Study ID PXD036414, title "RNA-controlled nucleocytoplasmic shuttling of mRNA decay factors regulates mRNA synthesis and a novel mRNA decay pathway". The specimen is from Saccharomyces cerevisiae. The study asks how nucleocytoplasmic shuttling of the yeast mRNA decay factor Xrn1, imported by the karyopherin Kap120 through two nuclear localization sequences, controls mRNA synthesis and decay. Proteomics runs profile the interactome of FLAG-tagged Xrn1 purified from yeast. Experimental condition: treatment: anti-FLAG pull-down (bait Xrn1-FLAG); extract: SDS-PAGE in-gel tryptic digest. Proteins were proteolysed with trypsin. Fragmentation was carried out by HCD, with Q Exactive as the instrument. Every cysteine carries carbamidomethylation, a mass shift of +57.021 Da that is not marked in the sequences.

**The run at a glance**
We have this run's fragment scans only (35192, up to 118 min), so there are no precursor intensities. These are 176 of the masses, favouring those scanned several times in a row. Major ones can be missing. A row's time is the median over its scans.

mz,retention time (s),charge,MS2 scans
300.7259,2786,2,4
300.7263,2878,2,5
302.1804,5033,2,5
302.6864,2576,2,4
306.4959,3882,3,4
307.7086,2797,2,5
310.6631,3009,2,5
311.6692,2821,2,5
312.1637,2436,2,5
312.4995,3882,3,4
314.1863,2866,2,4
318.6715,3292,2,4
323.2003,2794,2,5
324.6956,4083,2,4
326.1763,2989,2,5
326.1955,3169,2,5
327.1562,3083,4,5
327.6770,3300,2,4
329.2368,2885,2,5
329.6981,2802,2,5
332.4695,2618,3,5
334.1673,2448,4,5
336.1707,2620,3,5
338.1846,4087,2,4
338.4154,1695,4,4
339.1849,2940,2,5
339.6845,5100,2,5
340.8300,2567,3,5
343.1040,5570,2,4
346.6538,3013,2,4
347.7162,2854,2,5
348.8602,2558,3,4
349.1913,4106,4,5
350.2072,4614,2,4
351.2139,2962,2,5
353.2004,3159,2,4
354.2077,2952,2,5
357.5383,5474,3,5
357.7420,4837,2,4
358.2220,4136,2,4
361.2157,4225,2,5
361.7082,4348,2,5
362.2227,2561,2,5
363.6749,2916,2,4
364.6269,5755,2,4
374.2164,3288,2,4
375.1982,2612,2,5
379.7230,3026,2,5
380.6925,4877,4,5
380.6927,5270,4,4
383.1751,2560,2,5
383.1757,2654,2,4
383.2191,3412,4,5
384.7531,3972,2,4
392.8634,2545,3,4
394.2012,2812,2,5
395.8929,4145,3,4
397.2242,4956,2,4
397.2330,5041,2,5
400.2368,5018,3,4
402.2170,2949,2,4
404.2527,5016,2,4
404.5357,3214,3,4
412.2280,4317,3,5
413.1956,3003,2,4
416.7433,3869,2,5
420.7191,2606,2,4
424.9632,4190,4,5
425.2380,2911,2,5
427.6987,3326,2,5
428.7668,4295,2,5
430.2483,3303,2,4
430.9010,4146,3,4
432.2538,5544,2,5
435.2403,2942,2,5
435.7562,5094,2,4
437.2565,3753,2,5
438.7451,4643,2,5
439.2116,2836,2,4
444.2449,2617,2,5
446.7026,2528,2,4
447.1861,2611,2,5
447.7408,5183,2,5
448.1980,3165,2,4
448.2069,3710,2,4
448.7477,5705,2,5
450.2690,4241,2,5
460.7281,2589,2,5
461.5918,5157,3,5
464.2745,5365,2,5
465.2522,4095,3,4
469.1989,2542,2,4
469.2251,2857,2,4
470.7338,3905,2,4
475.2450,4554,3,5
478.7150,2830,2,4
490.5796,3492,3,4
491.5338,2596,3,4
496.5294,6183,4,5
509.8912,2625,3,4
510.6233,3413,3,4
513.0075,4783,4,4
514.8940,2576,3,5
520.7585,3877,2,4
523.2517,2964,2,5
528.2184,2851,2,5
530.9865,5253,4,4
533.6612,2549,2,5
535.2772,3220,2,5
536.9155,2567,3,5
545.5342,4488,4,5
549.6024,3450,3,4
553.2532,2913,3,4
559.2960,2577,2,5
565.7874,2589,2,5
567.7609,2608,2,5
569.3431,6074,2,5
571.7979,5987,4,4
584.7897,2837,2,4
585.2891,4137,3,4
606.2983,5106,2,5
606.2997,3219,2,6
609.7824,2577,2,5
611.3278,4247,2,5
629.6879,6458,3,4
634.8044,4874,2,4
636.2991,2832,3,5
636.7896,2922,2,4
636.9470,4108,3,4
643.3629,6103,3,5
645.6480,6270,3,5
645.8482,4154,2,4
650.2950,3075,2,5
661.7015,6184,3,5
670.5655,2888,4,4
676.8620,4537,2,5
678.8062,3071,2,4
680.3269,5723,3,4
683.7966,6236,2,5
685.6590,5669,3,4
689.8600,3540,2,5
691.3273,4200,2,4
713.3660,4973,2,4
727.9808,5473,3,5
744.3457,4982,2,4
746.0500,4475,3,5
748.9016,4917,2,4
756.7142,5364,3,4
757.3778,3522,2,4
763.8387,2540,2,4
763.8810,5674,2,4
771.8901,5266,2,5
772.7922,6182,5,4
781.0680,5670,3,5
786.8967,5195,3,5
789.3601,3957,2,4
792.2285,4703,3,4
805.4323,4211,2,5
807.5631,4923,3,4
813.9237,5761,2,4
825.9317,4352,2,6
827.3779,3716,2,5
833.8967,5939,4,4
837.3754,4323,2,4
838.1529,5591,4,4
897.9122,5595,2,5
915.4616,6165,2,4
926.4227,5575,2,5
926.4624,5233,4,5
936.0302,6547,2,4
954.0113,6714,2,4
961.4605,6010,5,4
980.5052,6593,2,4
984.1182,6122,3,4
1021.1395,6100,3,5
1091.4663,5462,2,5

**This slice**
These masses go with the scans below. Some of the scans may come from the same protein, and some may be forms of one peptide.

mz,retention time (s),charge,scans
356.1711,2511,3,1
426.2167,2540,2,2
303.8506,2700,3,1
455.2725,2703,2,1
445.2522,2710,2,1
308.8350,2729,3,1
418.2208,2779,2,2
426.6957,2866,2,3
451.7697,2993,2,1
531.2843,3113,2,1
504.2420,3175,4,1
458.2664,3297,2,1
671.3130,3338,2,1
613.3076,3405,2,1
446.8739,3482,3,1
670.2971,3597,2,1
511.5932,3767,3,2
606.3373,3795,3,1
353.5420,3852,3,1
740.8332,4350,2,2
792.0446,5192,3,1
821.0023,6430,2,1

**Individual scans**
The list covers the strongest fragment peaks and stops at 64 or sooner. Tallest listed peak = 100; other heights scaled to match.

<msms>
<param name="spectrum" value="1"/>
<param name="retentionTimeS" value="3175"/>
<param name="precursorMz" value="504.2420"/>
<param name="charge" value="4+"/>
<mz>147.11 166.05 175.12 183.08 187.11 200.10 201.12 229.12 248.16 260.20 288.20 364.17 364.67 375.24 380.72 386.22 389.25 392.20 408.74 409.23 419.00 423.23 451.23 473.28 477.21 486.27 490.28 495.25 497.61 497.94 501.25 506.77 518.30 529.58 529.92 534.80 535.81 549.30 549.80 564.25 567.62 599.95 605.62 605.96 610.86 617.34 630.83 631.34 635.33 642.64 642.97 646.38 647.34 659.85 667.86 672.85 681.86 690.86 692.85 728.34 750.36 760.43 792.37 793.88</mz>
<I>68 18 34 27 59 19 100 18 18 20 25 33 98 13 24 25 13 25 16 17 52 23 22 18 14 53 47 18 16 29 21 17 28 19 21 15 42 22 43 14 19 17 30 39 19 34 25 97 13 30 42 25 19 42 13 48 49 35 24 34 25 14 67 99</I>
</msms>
Best match: AQDLSDDEKHDNKELTR, probability 0.99
Source protein: RNA cytidine acetyltransferase (KRE33, P53914)
Annotated peaks: y1 (175.12) | b2-NH3 (183.08) | b2 (200.10) | y6++ (380.72) | y3 (389.25) | y8++ (506.77) | y4 (518.30) | y13+++ (529.58) | y13+++ isotope (529.92) | y15+++ (605.62) | y15+++ isotope (605.96) | y10++ (635.33) | y5 (646.38) | y11++ (692.85) | y12++ (750.36) | y6 (760.43) | y13++ (793.88)

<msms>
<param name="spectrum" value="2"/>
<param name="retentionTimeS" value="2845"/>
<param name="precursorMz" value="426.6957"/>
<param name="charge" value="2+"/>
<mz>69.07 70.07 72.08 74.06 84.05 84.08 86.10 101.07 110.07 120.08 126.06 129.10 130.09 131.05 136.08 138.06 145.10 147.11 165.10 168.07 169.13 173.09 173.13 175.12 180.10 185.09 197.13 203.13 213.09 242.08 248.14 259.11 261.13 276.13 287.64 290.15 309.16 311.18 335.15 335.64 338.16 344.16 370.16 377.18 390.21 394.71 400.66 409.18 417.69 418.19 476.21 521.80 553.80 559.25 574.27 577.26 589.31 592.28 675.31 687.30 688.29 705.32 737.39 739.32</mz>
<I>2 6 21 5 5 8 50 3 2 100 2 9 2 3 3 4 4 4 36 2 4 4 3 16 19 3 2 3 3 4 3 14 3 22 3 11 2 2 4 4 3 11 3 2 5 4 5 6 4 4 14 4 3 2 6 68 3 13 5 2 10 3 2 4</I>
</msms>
Best match: FQTGEDR, probability 0.98
Source protein: Elongation factor 3A (YEF3, P16521) (or a close relative)
Annotated peaks: imm. T (74.06) | imm. E-H2O (84.05) | imm. Q (101.07) | imm. F (120.08) | y1 (175.12) | a2 (248.14) | b2-NH3 (259.11) | b2 (276.13) | y2 (290.15) | y6-H2O++ (344.16) | b3 (377.18) | precursor-H2O++ (417.69) | precursor-NH3++ (418.19) | y4 (476.21) | y5-H2O (559.25) | y5 (577.26) | y6-NH3 (688.29) | y6 (705.32)

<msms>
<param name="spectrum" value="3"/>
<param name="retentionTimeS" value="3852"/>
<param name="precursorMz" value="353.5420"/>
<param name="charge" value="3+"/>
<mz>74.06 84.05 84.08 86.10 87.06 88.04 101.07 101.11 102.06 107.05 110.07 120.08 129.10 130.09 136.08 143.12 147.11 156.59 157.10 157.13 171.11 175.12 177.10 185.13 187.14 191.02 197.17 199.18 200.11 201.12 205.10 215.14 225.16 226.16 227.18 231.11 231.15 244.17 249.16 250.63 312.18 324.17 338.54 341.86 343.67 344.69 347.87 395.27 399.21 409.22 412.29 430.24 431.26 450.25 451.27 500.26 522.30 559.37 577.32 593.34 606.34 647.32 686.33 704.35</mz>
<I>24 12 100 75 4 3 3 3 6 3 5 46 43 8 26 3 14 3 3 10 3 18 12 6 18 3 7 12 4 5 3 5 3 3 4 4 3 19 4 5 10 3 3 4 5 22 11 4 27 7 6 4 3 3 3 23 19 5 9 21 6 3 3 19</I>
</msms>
Best match: KLLGFTSHR, probability 0.99
Source protein: RNA cytidine acetyltransferase (KRE33, P53914)
Annotated peaks: imm. T (74.06) | imm. K-NH3 (84.08) | imm. L/I (86.10) | a1 (101.11) | imm. H (110.07) | imm. F (120.08) | y2++ (156.59) | y1 (175.12) | y3++ (200.11) | b2-NH3 (225.16) | y4++ (250.63) | y2 (312.18) | y5++ (324.17) | y6-H2O++ (343.67) | precursor-NH3+++ (347.87) | b4-NH3 (395.27) | y3 (399.21) | y7++ (409.22) | b4 (412.29) | y4 (500.26) | b5 (559.37) | y5 (647.32) | y6-H2O (686.33) | y6 (704.35)

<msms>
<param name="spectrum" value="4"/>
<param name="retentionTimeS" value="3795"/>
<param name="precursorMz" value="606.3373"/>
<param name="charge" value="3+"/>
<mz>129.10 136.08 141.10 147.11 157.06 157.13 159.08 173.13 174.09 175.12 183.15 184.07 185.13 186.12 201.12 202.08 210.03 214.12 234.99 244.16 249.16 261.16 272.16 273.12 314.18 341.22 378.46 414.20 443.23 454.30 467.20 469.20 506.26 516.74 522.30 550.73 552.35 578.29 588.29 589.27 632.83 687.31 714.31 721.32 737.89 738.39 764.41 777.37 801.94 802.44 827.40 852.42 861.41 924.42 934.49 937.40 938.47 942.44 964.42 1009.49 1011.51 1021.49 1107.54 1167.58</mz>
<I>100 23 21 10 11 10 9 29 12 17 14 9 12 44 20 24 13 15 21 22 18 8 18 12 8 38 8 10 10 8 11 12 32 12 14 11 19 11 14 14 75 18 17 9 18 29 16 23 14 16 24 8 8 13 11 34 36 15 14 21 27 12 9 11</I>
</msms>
Best match: NVKPLPPKEDDELPPK picked at isotope +1, probability 0.99
Source protein: RNA cytidine acetyltransferase (KRE33, P53914)
Annotated peaks: y1-H2O (129.10) | y1 (147.11) | a2 (186.12) | b2 (214.12) | y2 (244.16) | y3 (341.22) | y4 (454.30) | b5 (552.35) | y11++ (632.83) | y13++ (737.89) | b13++ (738.39) | y14++ (801.94) | y14++ isotope (802.44) | y8 (942.44) | y10 (1167.58)

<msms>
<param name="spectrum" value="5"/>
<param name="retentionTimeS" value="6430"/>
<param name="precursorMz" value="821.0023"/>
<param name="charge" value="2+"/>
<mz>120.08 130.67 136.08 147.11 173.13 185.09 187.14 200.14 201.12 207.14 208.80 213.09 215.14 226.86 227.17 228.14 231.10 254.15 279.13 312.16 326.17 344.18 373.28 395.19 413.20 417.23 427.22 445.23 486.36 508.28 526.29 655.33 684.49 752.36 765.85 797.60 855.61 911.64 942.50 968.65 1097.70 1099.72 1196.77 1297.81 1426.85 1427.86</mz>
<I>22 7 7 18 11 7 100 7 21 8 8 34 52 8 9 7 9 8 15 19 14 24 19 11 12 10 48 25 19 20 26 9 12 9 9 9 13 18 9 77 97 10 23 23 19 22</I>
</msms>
Best match: TIETVEGGGIVVILLK, probability 0.90
Source protein: RNA cytidine acetyltransferase (KRE33, P53914)
Annotated peaks: y1 (147.11) | internal-TV-CO (173.13) | a2 (187.14) | internal-TV (201.12) | internal-ET-H2O (213.09) | b2 (215.14) | internal-IL (227.17) | internal-GGI (228.14) | internal-ET (231.10) | b3-H2O (326.17) | b3 (344.18) | y3 (373.28) | a4 (417.23) | b4-H2O (427.22) | b4 (445.23) | y4 (486.36) | b5-H2O (526.29) | b6-H2O (655.33) | y6 (684.49) | y9 (911.64) | y10 (968.65) | y11 (1097.70) | y12 (1196.77) | y13 (1297.81) | y14 (1426.85) | y14 isotope (1427.86)

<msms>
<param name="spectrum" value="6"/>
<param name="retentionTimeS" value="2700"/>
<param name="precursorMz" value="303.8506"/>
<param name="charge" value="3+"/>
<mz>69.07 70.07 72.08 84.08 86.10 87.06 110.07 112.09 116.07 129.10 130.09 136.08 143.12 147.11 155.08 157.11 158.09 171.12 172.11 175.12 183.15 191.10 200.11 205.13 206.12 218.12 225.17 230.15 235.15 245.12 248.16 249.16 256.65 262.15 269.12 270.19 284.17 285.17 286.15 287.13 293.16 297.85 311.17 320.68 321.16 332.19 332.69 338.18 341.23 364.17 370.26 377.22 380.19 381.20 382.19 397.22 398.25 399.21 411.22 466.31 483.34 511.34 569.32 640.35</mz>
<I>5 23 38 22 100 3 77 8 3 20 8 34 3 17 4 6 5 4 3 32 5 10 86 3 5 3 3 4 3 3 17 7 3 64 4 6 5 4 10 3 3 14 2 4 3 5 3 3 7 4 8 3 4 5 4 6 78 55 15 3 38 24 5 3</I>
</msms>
Best match: RIAGIHSR, probability 0.99
Source protein: Elongation factor 3A (YEF3, P16521)
Annotated peaks: imm. L/I (86.10) | imm. H (110.07) | imm. R-NH3 (112.09) | y1-H2O (157.11) | y1-NH3 (158.09) | b3++ (171.12) | y1 (175.12) | y3-H2O++ (191.10) | y3++ (200.11) | y2-NH3 (245.12) | y4++ (256.65) | y2 (262.15) | b2 (270.19) | y5++ (285.17) | precursor-H2O+++ (297.85) | y6++ (320.68) | internal-IHS (338.18) | b3 (341.23) | a4 (370.26) | y7++ (377.22) | y3-H2O (381.20) | y3-NH3 (382.19) | b4 (398.25) | y3 (399.21) | a5 (483.34) | b5 (511.34) | y5 (569.32) | y6 (640.35)

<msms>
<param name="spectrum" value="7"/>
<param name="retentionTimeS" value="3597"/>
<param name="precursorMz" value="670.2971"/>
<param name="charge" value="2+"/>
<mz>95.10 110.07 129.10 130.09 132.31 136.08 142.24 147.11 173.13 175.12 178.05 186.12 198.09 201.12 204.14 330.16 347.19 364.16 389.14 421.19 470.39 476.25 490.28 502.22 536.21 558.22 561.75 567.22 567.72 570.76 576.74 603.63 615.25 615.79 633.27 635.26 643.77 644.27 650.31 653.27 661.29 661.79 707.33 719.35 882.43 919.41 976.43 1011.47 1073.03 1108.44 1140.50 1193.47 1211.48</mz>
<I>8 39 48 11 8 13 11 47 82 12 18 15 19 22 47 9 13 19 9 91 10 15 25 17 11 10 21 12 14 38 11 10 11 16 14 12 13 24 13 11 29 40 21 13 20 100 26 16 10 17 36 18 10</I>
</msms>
Best match: RYGICGPN(deam)GCGK, probability 0.99
Source protein: Elongation factor 3A (YEF3, P16521)
Annotated peaks: y1-H2O (129.10) | y1-NH3 (130.09) | imm. Y (136.08) | y1 (147.11) | y2-H2O (186.12) | y2 (204.14) | y3 (364.16) | y4 (421.19) | b4 (490.28) | y5 (536.21) | y6 (633.27) | b5 (650.31) | precursor-H2O++ (661.29) | precursor-NH3++ (661.79) | b6 (707.33) | b8 (919.41) | b9 (976.43) | b11 (1193.47)

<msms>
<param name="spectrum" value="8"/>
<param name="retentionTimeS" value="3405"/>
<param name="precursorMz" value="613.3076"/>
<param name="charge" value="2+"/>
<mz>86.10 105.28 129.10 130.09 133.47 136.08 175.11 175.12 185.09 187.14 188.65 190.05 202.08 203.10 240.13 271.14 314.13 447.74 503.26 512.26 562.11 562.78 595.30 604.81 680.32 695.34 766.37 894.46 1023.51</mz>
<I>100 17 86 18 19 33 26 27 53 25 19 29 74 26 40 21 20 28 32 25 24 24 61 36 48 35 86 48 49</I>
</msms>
Best match: TTEKAEDIYR, probability 0.99
Source protein: RNA cytidine acetyltransferase (KRE33, P53914)
Annotated peaks: imm. L/I (86.10) | imm. Y (136.08) | a2 (175.11) | y1 (175.12) | b2-H2O (185.09) | b2 (203.10) | b3-H2O (314.13) | y7++ (447.74) | y8-H2O++ (503.26) | y8++ (512.26) | y9++ (562.78) | y5 (695.34) | y6 (766.37) | y7 (894.46) | y8 (1023.51)

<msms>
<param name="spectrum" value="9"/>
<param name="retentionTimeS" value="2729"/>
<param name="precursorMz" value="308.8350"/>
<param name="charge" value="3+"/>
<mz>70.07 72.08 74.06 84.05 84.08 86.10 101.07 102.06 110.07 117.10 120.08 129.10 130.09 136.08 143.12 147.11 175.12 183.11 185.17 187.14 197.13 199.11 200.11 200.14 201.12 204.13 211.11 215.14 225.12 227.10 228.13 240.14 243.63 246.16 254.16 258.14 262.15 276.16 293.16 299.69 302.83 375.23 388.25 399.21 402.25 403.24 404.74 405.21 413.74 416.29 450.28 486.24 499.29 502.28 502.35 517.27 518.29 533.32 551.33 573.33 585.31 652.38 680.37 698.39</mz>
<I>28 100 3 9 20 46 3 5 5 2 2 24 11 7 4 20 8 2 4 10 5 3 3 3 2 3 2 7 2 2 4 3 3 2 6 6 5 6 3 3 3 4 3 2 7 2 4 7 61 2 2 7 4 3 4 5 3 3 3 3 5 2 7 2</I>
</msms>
Best match: PEIVSHSR, probability 0.75; alternatively something else, probability 0.25
Source protein: Elongation factor 3A (YEF3, P16521), if the peptide is right
Annotated peaks: imm. P (70.07) | imm. V (72.08) | imm. E-H2O (84.05) | imm. L/I (86.10) | imm. E (102.06) | imm. H (110.07) | y1 (175.12) | a2 (199.11) | y3++ (200.11) | b2 (227.10) | y4++ (243.63) | y2 (262.15) | y5++ (293.16) | precursor-H2O+++ (302.83) | y3 (399.21) | y7-H2O++ (405.21) | y4 (486.24) | y5 (585.31) | y6 (698.39)

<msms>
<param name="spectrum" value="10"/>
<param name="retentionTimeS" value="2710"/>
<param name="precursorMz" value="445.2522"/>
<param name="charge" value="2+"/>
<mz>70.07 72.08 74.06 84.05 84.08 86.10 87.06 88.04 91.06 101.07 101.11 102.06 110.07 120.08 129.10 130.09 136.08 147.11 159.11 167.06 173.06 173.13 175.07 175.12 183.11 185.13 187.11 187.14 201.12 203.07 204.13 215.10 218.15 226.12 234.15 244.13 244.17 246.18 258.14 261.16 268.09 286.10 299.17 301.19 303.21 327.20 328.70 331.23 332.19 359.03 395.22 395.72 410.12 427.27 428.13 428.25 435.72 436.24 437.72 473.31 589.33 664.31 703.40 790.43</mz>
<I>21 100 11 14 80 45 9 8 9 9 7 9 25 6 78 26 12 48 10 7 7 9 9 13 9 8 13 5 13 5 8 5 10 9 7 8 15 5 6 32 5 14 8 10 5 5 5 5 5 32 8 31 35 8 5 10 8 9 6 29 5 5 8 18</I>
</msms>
Best match: VSDKELAK, probability 0.99
Source protein: RNA cytidine acetyltransferase (KRE33, P53914)
Annotated peaks: imm. V (72.08) | imm. E-H2O (84.05) | imm. K-NH3 (84.08) | imm. L/I (86.10) | imm. D (88.04) | imm. K (101.11) | imm. E (102.06) | y1-H2O (129.10) | y1-NH3 (130.09) | y1 (147.11) | a2 (159.11) | b2 (187.11) | y2-NH3 (201.12) | y2 (218.15) | y3 (331.23) | y7++ (395.72) | y6 (703.40) | y7 (790.43)

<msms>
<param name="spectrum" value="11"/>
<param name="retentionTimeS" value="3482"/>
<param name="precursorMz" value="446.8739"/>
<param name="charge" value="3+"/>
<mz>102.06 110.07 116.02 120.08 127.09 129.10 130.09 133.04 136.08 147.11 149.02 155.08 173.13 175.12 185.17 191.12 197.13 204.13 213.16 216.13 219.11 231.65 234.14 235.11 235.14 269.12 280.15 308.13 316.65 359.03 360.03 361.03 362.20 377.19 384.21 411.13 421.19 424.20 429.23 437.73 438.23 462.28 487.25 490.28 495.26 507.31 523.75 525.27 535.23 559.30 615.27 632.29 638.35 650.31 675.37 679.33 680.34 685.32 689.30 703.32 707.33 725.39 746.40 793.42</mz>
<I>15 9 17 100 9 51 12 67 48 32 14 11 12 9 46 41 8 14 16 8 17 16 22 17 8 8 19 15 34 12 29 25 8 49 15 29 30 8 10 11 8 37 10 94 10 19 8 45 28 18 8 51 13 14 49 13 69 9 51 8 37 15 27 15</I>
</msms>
Relative to scan 7, this peptide measures about 0.98 Da lighter. Recurring here: scan 7's b4, b5, b6, y1, y2 and y4. Moved by the same mass: scan 7's y5 to 535.23, y6 to 632.29.
Best match: RYGICGPNGCGK, probability 0.99
Source protein: Elongation factor 3A (YEF3, P16521)
Annotated peaks: y1-H2O (129.10) | y1-NH3 (130.09) | imm. C(cam) (133.04) | imm. Y (136.08) | y1 (147.11) | y2 (204.13) | internal-GPN (269.12) | y6-NH3++ (308.13) | y6++ (316.65) | b3 (377.19) | y4 (421.19) | a4 (462.28) | b4 (490.28) | y5 (535.23) | y6 (632.29) | b5 (650.31) | a6 (679.33) | y7 (689.30) | b6 (707.33)
Probable co-eluting peptide: SKAEAESLYQSK (3+), giving b2 (216.13) | y2 (234.14) | y3 (362.20) | b5 (487.25) | y4 (525.27) | y5 (638.35) | b7 (703.32) | y6 (725.39)

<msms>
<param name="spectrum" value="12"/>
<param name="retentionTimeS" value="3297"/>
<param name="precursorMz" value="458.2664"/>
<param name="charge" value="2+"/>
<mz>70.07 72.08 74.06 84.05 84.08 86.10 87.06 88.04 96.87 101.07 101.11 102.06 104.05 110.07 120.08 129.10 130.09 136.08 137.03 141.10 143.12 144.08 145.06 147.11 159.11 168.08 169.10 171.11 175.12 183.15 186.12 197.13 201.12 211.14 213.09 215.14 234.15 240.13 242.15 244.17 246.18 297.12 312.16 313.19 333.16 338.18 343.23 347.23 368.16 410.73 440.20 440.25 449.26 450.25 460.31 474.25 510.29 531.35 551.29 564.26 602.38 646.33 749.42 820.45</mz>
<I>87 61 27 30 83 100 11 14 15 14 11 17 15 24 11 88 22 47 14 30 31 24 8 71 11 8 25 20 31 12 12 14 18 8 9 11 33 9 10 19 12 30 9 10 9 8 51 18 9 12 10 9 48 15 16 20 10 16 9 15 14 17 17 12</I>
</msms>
Best match: QGQAAIISK, probability 0.99
Source protein: RHO1 GDP-GTP exchange protein 2 (ROM2, P51862)
Annotated peaks: imm. Q-NH3 (84.05) | imm. K-NH3 (84.08) | imm. L/I (86.10) | a1 (101.07) | imm. K (101.11) | y1-H2O (129.10) | y1-NH3 (130.09) | y1 (147.11) | b2-H2O (168.08) | y2 (234.15) | b3-NH3 (297.12) | y3 (347.23) | b4-NH3 (368.16) | precursor-H2O++ (449.26) | y4 (460.31) | y5 (531.35) | b6-H2O (551.29)

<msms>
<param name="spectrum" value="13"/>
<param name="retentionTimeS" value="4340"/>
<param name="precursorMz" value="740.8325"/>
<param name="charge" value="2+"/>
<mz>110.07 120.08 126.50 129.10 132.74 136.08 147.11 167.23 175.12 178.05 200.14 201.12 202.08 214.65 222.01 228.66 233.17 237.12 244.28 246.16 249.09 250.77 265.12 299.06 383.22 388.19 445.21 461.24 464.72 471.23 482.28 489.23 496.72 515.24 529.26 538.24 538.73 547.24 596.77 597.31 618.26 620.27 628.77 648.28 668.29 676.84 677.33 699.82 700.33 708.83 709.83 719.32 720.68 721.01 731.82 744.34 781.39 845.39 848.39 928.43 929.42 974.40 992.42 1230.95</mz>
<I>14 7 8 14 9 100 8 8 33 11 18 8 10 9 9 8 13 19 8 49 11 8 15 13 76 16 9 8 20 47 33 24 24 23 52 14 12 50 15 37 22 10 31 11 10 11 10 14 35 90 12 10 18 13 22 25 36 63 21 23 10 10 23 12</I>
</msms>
Best match: (pyro)-QLYTM(ox)TM(ox)DVHAR, probability 0.99
Source protein: RNA cytidine acetyltransferase (KRE33, P53914)
Annotated peaks: imm. H (110.07) | imm. Y (136.08) | y1 (175.12) | internal-YT-CO (237.12) | y2 (246.16) | internal-TM(ox) (249.09) | internal-YT (265.12) | y3 (383.22) | b3 (388.19) | a4 (461.24) | y8-CH4SO++ (464.72) | b4-H2O (471.23) | y4 (482.28) | b4 (489.23) | y8++ (496.72) | y9-CH4SO++ (515.24) | y9-H2O++ (538.24) | y9-NH3++ (538.73) | y9++ (547.24) | y5 (597.31) | b10++ (618.26) | precursor-CH4SO++ (708.83) | precursor-H2O++ (731.82) | y6 (744.34) | y7 (845.39) | y8-CH4SO (928.43) | y8 (992.42)

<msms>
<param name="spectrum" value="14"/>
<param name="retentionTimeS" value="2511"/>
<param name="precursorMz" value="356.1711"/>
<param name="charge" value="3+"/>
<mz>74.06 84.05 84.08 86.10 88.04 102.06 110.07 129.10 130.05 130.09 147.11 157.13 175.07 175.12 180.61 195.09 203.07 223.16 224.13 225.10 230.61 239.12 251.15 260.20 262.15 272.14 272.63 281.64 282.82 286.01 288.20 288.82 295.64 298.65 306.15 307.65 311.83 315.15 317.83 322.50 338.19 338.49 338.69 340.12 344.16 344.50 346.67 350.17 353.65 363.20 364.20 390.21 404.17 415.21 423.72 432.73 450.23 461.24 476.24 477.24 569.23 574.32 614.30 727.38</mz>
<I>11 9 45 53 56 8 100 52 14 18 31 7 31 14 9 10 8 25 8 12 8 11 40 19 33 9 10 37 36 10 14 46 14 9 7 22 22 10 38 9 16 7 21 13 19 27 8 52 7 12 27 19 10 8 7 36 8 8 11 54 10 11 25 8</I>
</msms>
Best match: DSHLHSQSR, probability 0.99
Source protein: RNA cytidine acetyltransferase (KRE33, P53914)
Annotated peaks: imm. Q-NH3 (84.05) | imm. L/I (86.10) | a1 (88.04) | imm. H (110.07) | a2 (175.07) | y1 (175.12) | b2 (203.07) | internal-HL-CO (223.16) | internal-SH (225.10) | y4-NH3++ (230.61) | internal-HL (251.15) | y2 (262.15) | y7+++ (288.82) | b5++ (295.64) | y5-H2O++ (298.65) | y5++ (307.65) | y8+++ (317.83) | b3 (340.12) | precursor-H2O+++ (350.17) | y6++ (364.20) | y3 (390.21) | y7-H2O++ (423.72) | y7++ (432.73) | y8++ (476.24) | y4 (477.24) | y5 (614.30) | y6 (727.38)

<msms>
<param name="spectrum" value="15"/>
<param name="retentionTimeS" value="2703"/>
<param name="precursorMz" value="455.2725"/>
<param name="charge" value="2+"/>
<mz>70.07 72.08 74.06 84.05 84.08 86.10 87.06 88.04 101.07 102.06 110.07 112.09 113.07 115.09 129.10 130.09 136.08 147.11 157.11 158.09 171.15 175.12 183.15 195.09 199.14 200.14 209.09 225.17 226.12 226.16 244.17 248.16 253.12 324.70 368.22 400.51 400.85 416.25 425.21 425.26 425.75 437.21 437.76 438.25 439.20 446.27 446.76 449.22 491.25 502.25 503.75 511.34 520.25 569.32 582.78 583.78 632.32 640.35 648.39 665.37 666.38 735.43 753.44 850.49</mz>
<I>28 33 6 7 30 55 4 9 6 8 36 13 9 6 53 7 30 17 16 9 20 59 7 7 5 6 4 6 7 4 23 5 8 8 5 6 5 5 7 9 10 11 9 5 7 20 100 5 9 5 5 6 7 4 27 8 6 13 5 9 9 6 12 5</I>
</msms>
Same neutral mass as scan 6, at another charge and at about the same time. Recurring here: that scan's b5, y1, y5 and y6.
Best match: RIAGIHSR, probability 0.99
Source protein: Elongation factor 3A (YEF3, P16521)
Annotated peaks: imm. L/I (86.10) | imm. H (110.07) | imm. R-NH3 (112.09) | y1-H2O (157.11) | y1-NH3 (158.09) | y1 (175.12) | b6++ (324.70) | b7++ (368.22) | precursor-H2O++ (446.27) | precursor-NH3++ (446.76) | b5 (511.34) | y5 (569.32) | y6 (640.35) | b6 (648.39) | b7 (735.43) | y7 (753.44)

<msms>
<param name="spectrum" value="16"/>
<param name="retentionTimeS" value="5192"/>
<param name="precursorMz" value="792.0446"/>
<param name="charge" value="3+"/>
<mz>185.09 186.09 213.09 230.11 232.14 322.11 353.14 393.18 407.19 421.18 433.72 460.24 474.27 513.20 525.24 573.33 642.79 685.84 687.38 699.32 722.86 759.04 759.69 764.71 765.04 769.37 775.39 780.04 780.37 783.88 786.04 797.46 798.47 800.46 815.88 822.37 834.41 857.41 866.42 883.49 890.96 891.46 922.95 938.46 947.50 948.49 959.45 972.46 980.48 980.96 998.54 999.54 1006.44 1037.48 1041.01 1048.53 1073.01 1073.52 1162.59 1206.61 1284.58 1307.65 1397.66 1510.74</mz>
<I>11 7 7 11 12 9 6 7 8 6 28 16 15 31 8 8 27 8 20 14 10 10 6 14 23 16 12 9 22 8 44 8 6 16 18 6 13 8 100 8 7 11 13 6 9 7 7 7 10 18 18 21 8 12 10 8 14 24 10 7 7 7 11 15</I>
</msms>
Best match: QTANDLTGEHTCVM(ox)LNVLEGR, probability 0.99
Source protein: RNA cytidine acetyltransferase (KRE33, P53914)
Annotated peaks: internal-AN (186.09) | b2-NH3 (213.09) | b2 (230.11) | y2 (232.14) | y4 (474.27) | b5-NH3 (513.20) | b10-H2O++ (525.24) | y5 (573.33) | y6 (687.38) | y12++ (722.86) | precursor-H2O+++ (786.04) | y7 (800.46) | y14++ (815.88) | y15-CH4SO++ (834.41) | y15-H2O++ (857.41) | y15++ (866.42) | y16-CH4SO++ (890.96) | y16-CH4SO++ isotope (891.46) | y16++ (922.95) | y8 (947.50) | y17++ (980.48) | y18++ (1037.48) | y19-CH4SO++ (1041.01) | y19++ (1073.01) | y19++ isotope (1073.52) | y10 (1206.61) | y11 (1307.65)
Probable co-eluting peptide: APDFKPPSADEELIPPPDPESK (3+), giving y4 (460.24) | y7 (769.37) | b12 (1284.58) | b13 (1397.66) | b14 (1510.74)

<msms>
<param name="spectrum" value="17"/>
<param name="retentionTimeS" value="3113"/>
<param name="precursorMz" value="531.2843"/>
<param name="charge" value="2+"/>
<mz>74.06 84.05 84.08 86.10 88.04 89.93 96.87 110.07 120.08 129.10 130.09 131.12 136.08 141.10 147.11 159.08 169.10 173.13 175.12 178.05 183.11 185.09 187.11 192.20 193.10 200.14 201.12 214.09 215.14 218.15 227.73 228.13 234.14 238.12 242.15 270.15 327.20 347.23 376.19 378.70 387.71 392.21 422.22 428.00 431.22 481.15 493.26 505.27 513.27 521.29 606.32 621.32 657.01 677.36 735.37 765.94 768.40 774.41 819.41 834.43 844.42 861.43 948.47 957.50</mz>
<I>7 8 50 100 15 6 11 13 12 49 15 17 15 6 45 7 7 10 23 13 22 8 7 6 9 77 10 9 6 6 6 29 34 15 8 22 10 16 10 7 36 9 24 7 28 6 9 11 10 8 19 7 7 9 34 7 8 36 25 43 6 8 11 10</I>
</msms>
Best match: NLVNQTGSTK, probability 0.99
Source protein: Condensin complex subunit 3 (YCG1, Q06680)
Annotated peaks: imm. T (74.06) | imm. Q-NH3 (84.05) | imm. K-NH3 (84.08) | imm. L/I (86.10) | y1-H2O (129.10) | y1-NH3 (130.09) | y1 (147.11) | a2 (200.14) | b2 (228.13) | b3 (327.20) | y4 (392.21) | y5 (493.26) | y6 (621.32) | y7 (735.37) | y8 (834.43)

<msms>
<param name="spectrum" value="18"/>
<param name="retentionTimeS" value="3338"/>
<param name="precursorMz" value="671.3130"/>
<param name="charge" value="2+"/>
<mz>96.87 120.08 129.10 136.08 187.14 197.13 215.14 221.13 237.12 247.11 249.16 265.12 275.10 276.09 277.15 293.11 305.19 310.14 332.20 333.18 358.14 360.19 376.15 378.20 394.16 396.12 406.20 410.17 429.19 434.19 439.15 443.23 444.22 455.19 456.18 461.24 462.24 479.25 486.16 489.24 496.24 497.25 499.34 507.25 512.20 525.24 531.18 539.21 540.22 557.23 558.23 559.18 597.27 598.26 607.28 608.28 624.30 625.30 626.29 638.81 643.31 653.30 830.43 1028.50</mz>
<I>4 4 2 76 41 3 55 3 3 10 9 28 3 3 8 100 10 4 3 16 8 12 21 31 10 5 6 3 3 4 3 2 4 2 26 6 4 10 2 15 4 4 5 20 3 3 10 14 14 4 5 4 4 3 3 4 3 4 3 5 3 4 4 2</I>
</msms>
Best match: FTDM(ox)SEDVRPK picked at isotope +1, probability 0.35; alternatively something else, probability 0.65
Source protein: RNA cytidine acetyltransferase (KRE33, P53914), if the peptide is right
Annotated peaks: imm. F (120.08) | y1-H2O (129.10) | a2 (221.13) | y8++ (489.24) | y4 (499.34) | b9-H2O++ (540.22) | y10++ (597.27) | precursor-CH4SO++ (638.81) | y7 (830.43) | y9-CH4SO (1028.50)

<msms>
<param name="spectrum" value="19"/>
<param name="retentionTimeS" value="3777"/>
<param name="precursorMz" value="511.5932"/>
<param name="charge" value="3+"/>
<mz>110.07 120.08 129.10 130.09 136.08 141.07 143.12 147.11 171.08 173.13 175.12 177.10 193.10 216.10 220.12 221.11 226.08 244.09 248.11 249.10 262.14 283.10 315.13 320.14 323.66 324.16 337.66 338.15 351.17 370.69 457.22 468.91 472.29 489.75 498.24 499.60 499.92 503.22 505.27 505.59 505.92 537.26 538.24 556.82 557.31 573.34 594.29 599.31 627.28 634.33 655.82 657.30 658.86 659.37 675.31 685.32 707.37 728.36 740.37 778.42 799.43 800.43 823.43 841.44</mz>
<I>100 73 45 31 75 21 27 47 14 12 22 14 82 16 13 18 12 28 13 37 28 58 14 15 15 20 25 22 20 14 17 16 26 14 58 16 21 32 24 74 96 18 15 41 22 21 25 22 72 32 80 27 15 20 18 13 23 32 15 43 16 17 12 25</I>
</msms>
Best match: QHAFAHIESHLDK, probability 0.99
Source protein: Elongation factor 3A (YEF3, P16521) (or a close relative)
Annotated peaks: imm. H (110.07) | imm. F (120.08) | y1-H2O (129.10) | y1-NH3 (130.09) | y1 (147.11) | b2-H2O (248.11) | b2-NH3 (249.10) | y2 (262.14) | b3-NH3 (320.14) | b6-H2O++ (337.66) | b6-NH3++ (338.15) | y12+++ (468.91) | y8++ (489.75) | precursor-H2O+++ (505.59) | precursor-NH3+++ (505.92) | b5-H2O (537.26) | b5-NH3 (538.24) | y5 (599.31) | y11++ (634.33) | b12-NH3++ (685.32) | y6 (728.36) | y7-H2O (823.43) | y7 (841.44)

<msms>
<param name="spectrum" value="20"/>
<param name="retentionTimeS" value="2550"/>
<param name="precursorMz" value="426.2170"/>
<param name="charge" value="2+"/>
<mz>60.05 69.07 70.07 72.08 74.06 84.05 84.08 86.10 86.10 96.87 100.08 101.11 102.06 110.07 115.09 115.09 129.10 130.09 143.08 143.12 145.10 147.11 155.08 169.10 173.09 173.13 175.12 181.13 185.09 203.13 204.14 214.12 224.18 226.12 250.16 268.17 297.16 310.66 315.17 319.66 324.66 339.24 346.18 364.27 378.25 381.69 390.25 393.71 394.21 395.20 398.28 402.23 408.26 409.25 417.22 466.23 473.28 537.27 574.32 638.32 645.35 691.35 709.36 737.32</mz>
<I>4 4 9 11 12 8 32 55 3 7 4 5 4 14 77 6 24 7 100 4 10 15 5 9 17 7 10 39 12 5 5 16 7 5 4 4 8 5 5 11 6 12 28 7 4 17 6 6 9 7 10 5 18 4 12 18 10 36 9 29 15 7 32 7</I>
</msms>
Best match: AAATAAM(ox)TK, probability 0.99
Source protein: Elongation factor 3A (YEF3, P16521)
Annotated peaks: imm. T (74.06) | imm. K-NH3 (84.08) | imm. K (101.11) | a2 (115.09) | y1-H2O (129.10) | y1-NH3 (130.09) | b2 (143.08) | internal-AT-CO (145.10) | y1 (147.11) | internal-AT-H2O (155.08) | internal-AT (173.09) | b3 (214.12) | b4-H2O (297.16) | y6-H2O++ (310.66) | b4 (315.17) | y6++ (319.66) | y7-H2O++ (346.18) | y8-H2O++ (381.69) | y3 (395.20) | y4-CH4SO (402.23) | y4 (466.23) | y5 (537.27) | y6-CH4SO (574.32) | y6 (638.32) | y7-CH4SO (645.35) | y7-H2O (691.35) | y7 (709.36)

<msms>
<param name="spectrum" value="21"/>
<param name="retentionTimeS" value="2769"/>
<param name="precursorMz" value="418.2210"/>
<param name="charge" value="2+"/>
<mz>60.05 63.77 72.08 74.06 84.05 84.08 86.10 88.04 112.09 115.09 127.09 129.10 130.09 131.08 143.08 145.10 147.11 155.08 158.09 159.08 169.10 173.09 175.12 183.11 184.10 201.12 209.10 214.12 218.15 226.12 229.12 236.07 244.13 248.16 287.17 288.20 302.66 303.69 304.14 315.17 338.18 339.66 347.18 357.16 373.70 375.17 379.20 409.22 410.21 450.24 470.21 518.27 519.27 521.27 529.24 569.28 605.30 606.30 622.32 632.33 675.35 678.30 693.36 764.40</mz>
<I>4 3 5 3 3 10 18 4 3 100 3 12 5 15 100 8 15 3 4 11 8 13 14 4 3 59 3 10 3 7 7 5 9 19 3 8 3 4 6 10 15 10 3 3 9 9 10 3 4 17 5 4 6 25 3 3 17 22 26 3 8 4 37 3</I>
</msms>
Against scan 20, the neutral mass is about 15.99 Da lighter. Shared peaks include that scan's b2, b3, b4 and y1. Moved by the same mass: that scan's y3 to 379.20, y4 to 450.24, y5 to 521.27, y6 to 622.32, y7 to 693.36.
Best match: AAATAAMTK, probability 0.99
Source protein: Elongation factor 3A (YEF3, P16521)
Annotated peaks: imm. T (74.06) | imm. K-NH3 (84.08) | a2 (115.09) | y1-H2O (129.10) | y1-NH3 (130.09) | b2 (143.08) | internal-AT-CO (145.10) | y1 (147.11) | internal-AT-H2O (155.08) | internal-AT (173.09) | b3 (214.12) | internal-AAT-H2O (226.12) | internal-AAT (244.13) | y2 (248.16) | a4 (287.17) | y6-H2O++ (302.66) | internal-AMT (304.14) | b4 (315.17) | y7-H2O++ (338.18) | y7++ (347.18) | y8-H2O++ (373.70) | internal-TAAM (375.17) | y3 (379.20) | precursor-H2O++ (409.22) | y4 (450.24) | y5 (521.27) | y6-NH3 (605.30) | y6 (622.32) | y7-H2O (675.35) | y7 (693.36) | y8 (764.40)

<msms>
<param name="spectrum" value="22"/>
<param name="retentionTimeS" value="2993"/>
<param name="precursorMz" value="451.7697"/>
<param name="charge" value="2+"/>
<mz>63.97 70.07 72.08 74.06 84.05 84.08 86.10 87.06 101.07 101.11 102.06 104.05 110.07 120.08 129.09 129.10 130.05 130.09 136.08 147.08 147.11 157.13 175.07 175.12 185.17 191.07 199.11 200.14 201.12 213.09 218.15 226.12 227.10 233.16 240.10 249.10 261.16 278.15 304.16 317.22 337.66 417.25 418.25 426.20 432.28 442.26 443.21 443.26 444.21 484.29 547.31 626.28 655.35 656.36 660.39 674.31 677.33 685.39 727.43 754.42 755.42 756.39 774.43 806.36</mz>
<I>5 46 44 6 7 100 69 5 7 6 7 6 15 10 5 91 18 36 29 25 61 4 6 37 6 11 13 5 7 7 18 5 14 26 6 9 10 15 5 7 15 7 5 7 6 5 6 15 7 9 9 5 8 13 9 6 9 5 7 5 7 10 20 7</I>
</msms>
Best match: KNIDTIAK, probability 0.99
Source protein: RNA cytidine acetyltransferase (KRE33, P53914)
Annotated peaks: imm. T (74.06) | imm. K-NH3 (84.08) | imm. L/I (86.10) | imm. N (87.06) | a1 (101.11) | y1-H2O (129.10) | y1-NH3 (130.09) | y1 (147.11) | y2-H2O (200.14) | y2-NH3 (201.12) | y2 (218.15) | b2-NH3 (226.12) | y4 (432.28) | precursor-NH3++ (443.26) | internal-NIDT (444.21) | y5 (547.31) | y6 (660.39) | b6 (685.39) | y7 (774.43)

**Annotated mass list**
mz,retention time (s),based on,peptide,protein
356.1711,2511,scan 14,DSHLHSQSR,KRE33
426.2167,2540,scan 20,AAATAAM(ox)TK,YEF3
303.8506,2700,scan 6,RIAGIHSR,YEF3
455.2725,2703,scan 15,RIAGIHSR,YEF3
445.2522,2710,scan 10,VSDKELAK,KRE33
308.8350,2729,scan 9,PEIVSHSR (uncertain),"YEF3, if the peptide is right"
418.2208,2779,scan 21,AAATAAMTK,YEF3
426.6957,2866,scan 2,FQTGEDR,YEF3 (or a close relative)
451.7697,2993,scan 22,KNIDTIAK,KRE33
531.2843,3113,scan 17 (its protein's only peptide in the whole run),NLVNQTGSTK,YCG1 (rests on one peptide)
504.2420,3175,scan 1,AQDLSDDEKHDNKELTR,KRE33
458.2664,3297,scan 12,QGQAAIISK,ROM2
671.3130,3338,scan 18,FTDM(ox)SEDVRPK picked at isotope +1 (only a guess),"KRE33, if the peptide is right"
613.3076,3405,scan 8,TTEKAEDIYR,KRE33
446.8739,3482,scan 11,RYGICGPNGCGK,YEF3
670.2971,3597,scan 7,RYGICGPN(deam)GCGK,YEF3
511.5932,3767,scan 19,QHAFAHIESHLDK,YEF3 (or a close relative)
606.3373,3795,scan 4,NVKPLPPKEDDELPPK picked at isotope +1,KRE33
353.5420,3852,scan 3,KLLGFTSHR,KRE33
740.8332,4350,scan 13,(pyro)-QLYTM(ox)TM(ox)DVHAR,KRE33
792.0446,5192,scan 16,QTANDLTGEHTCVM(ox)LNVLEGR,KRE33
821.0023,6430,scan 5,TIETVEGGGIVVILLK,KRE33

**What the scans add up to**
- Scans 1, 3, 4, 5, 8, 10, 13, 14, 16 and 22: 10 peptides of RNA cytidine acetyltransferase (KRE33, P53914). These scans cover residues 62-70, 138-153, 160-171, 215-230, 455-463, 682-689, 749-769, 811-827, 893-900 and 1030-1039 of its 1056 residues. Scan 18 may belong here too.
- Scans 2, 6, 7, 11, 15, 19, 20 and 21: 5 peptides of Elongation factor 3A (YEF3, P16521). These scans cover residues 188-196, 458-469, 738-750, 760-766 and 796-803 of its 1044 residues. 2 of the peptides could also come from a close relative. Scan 9 may belong here too.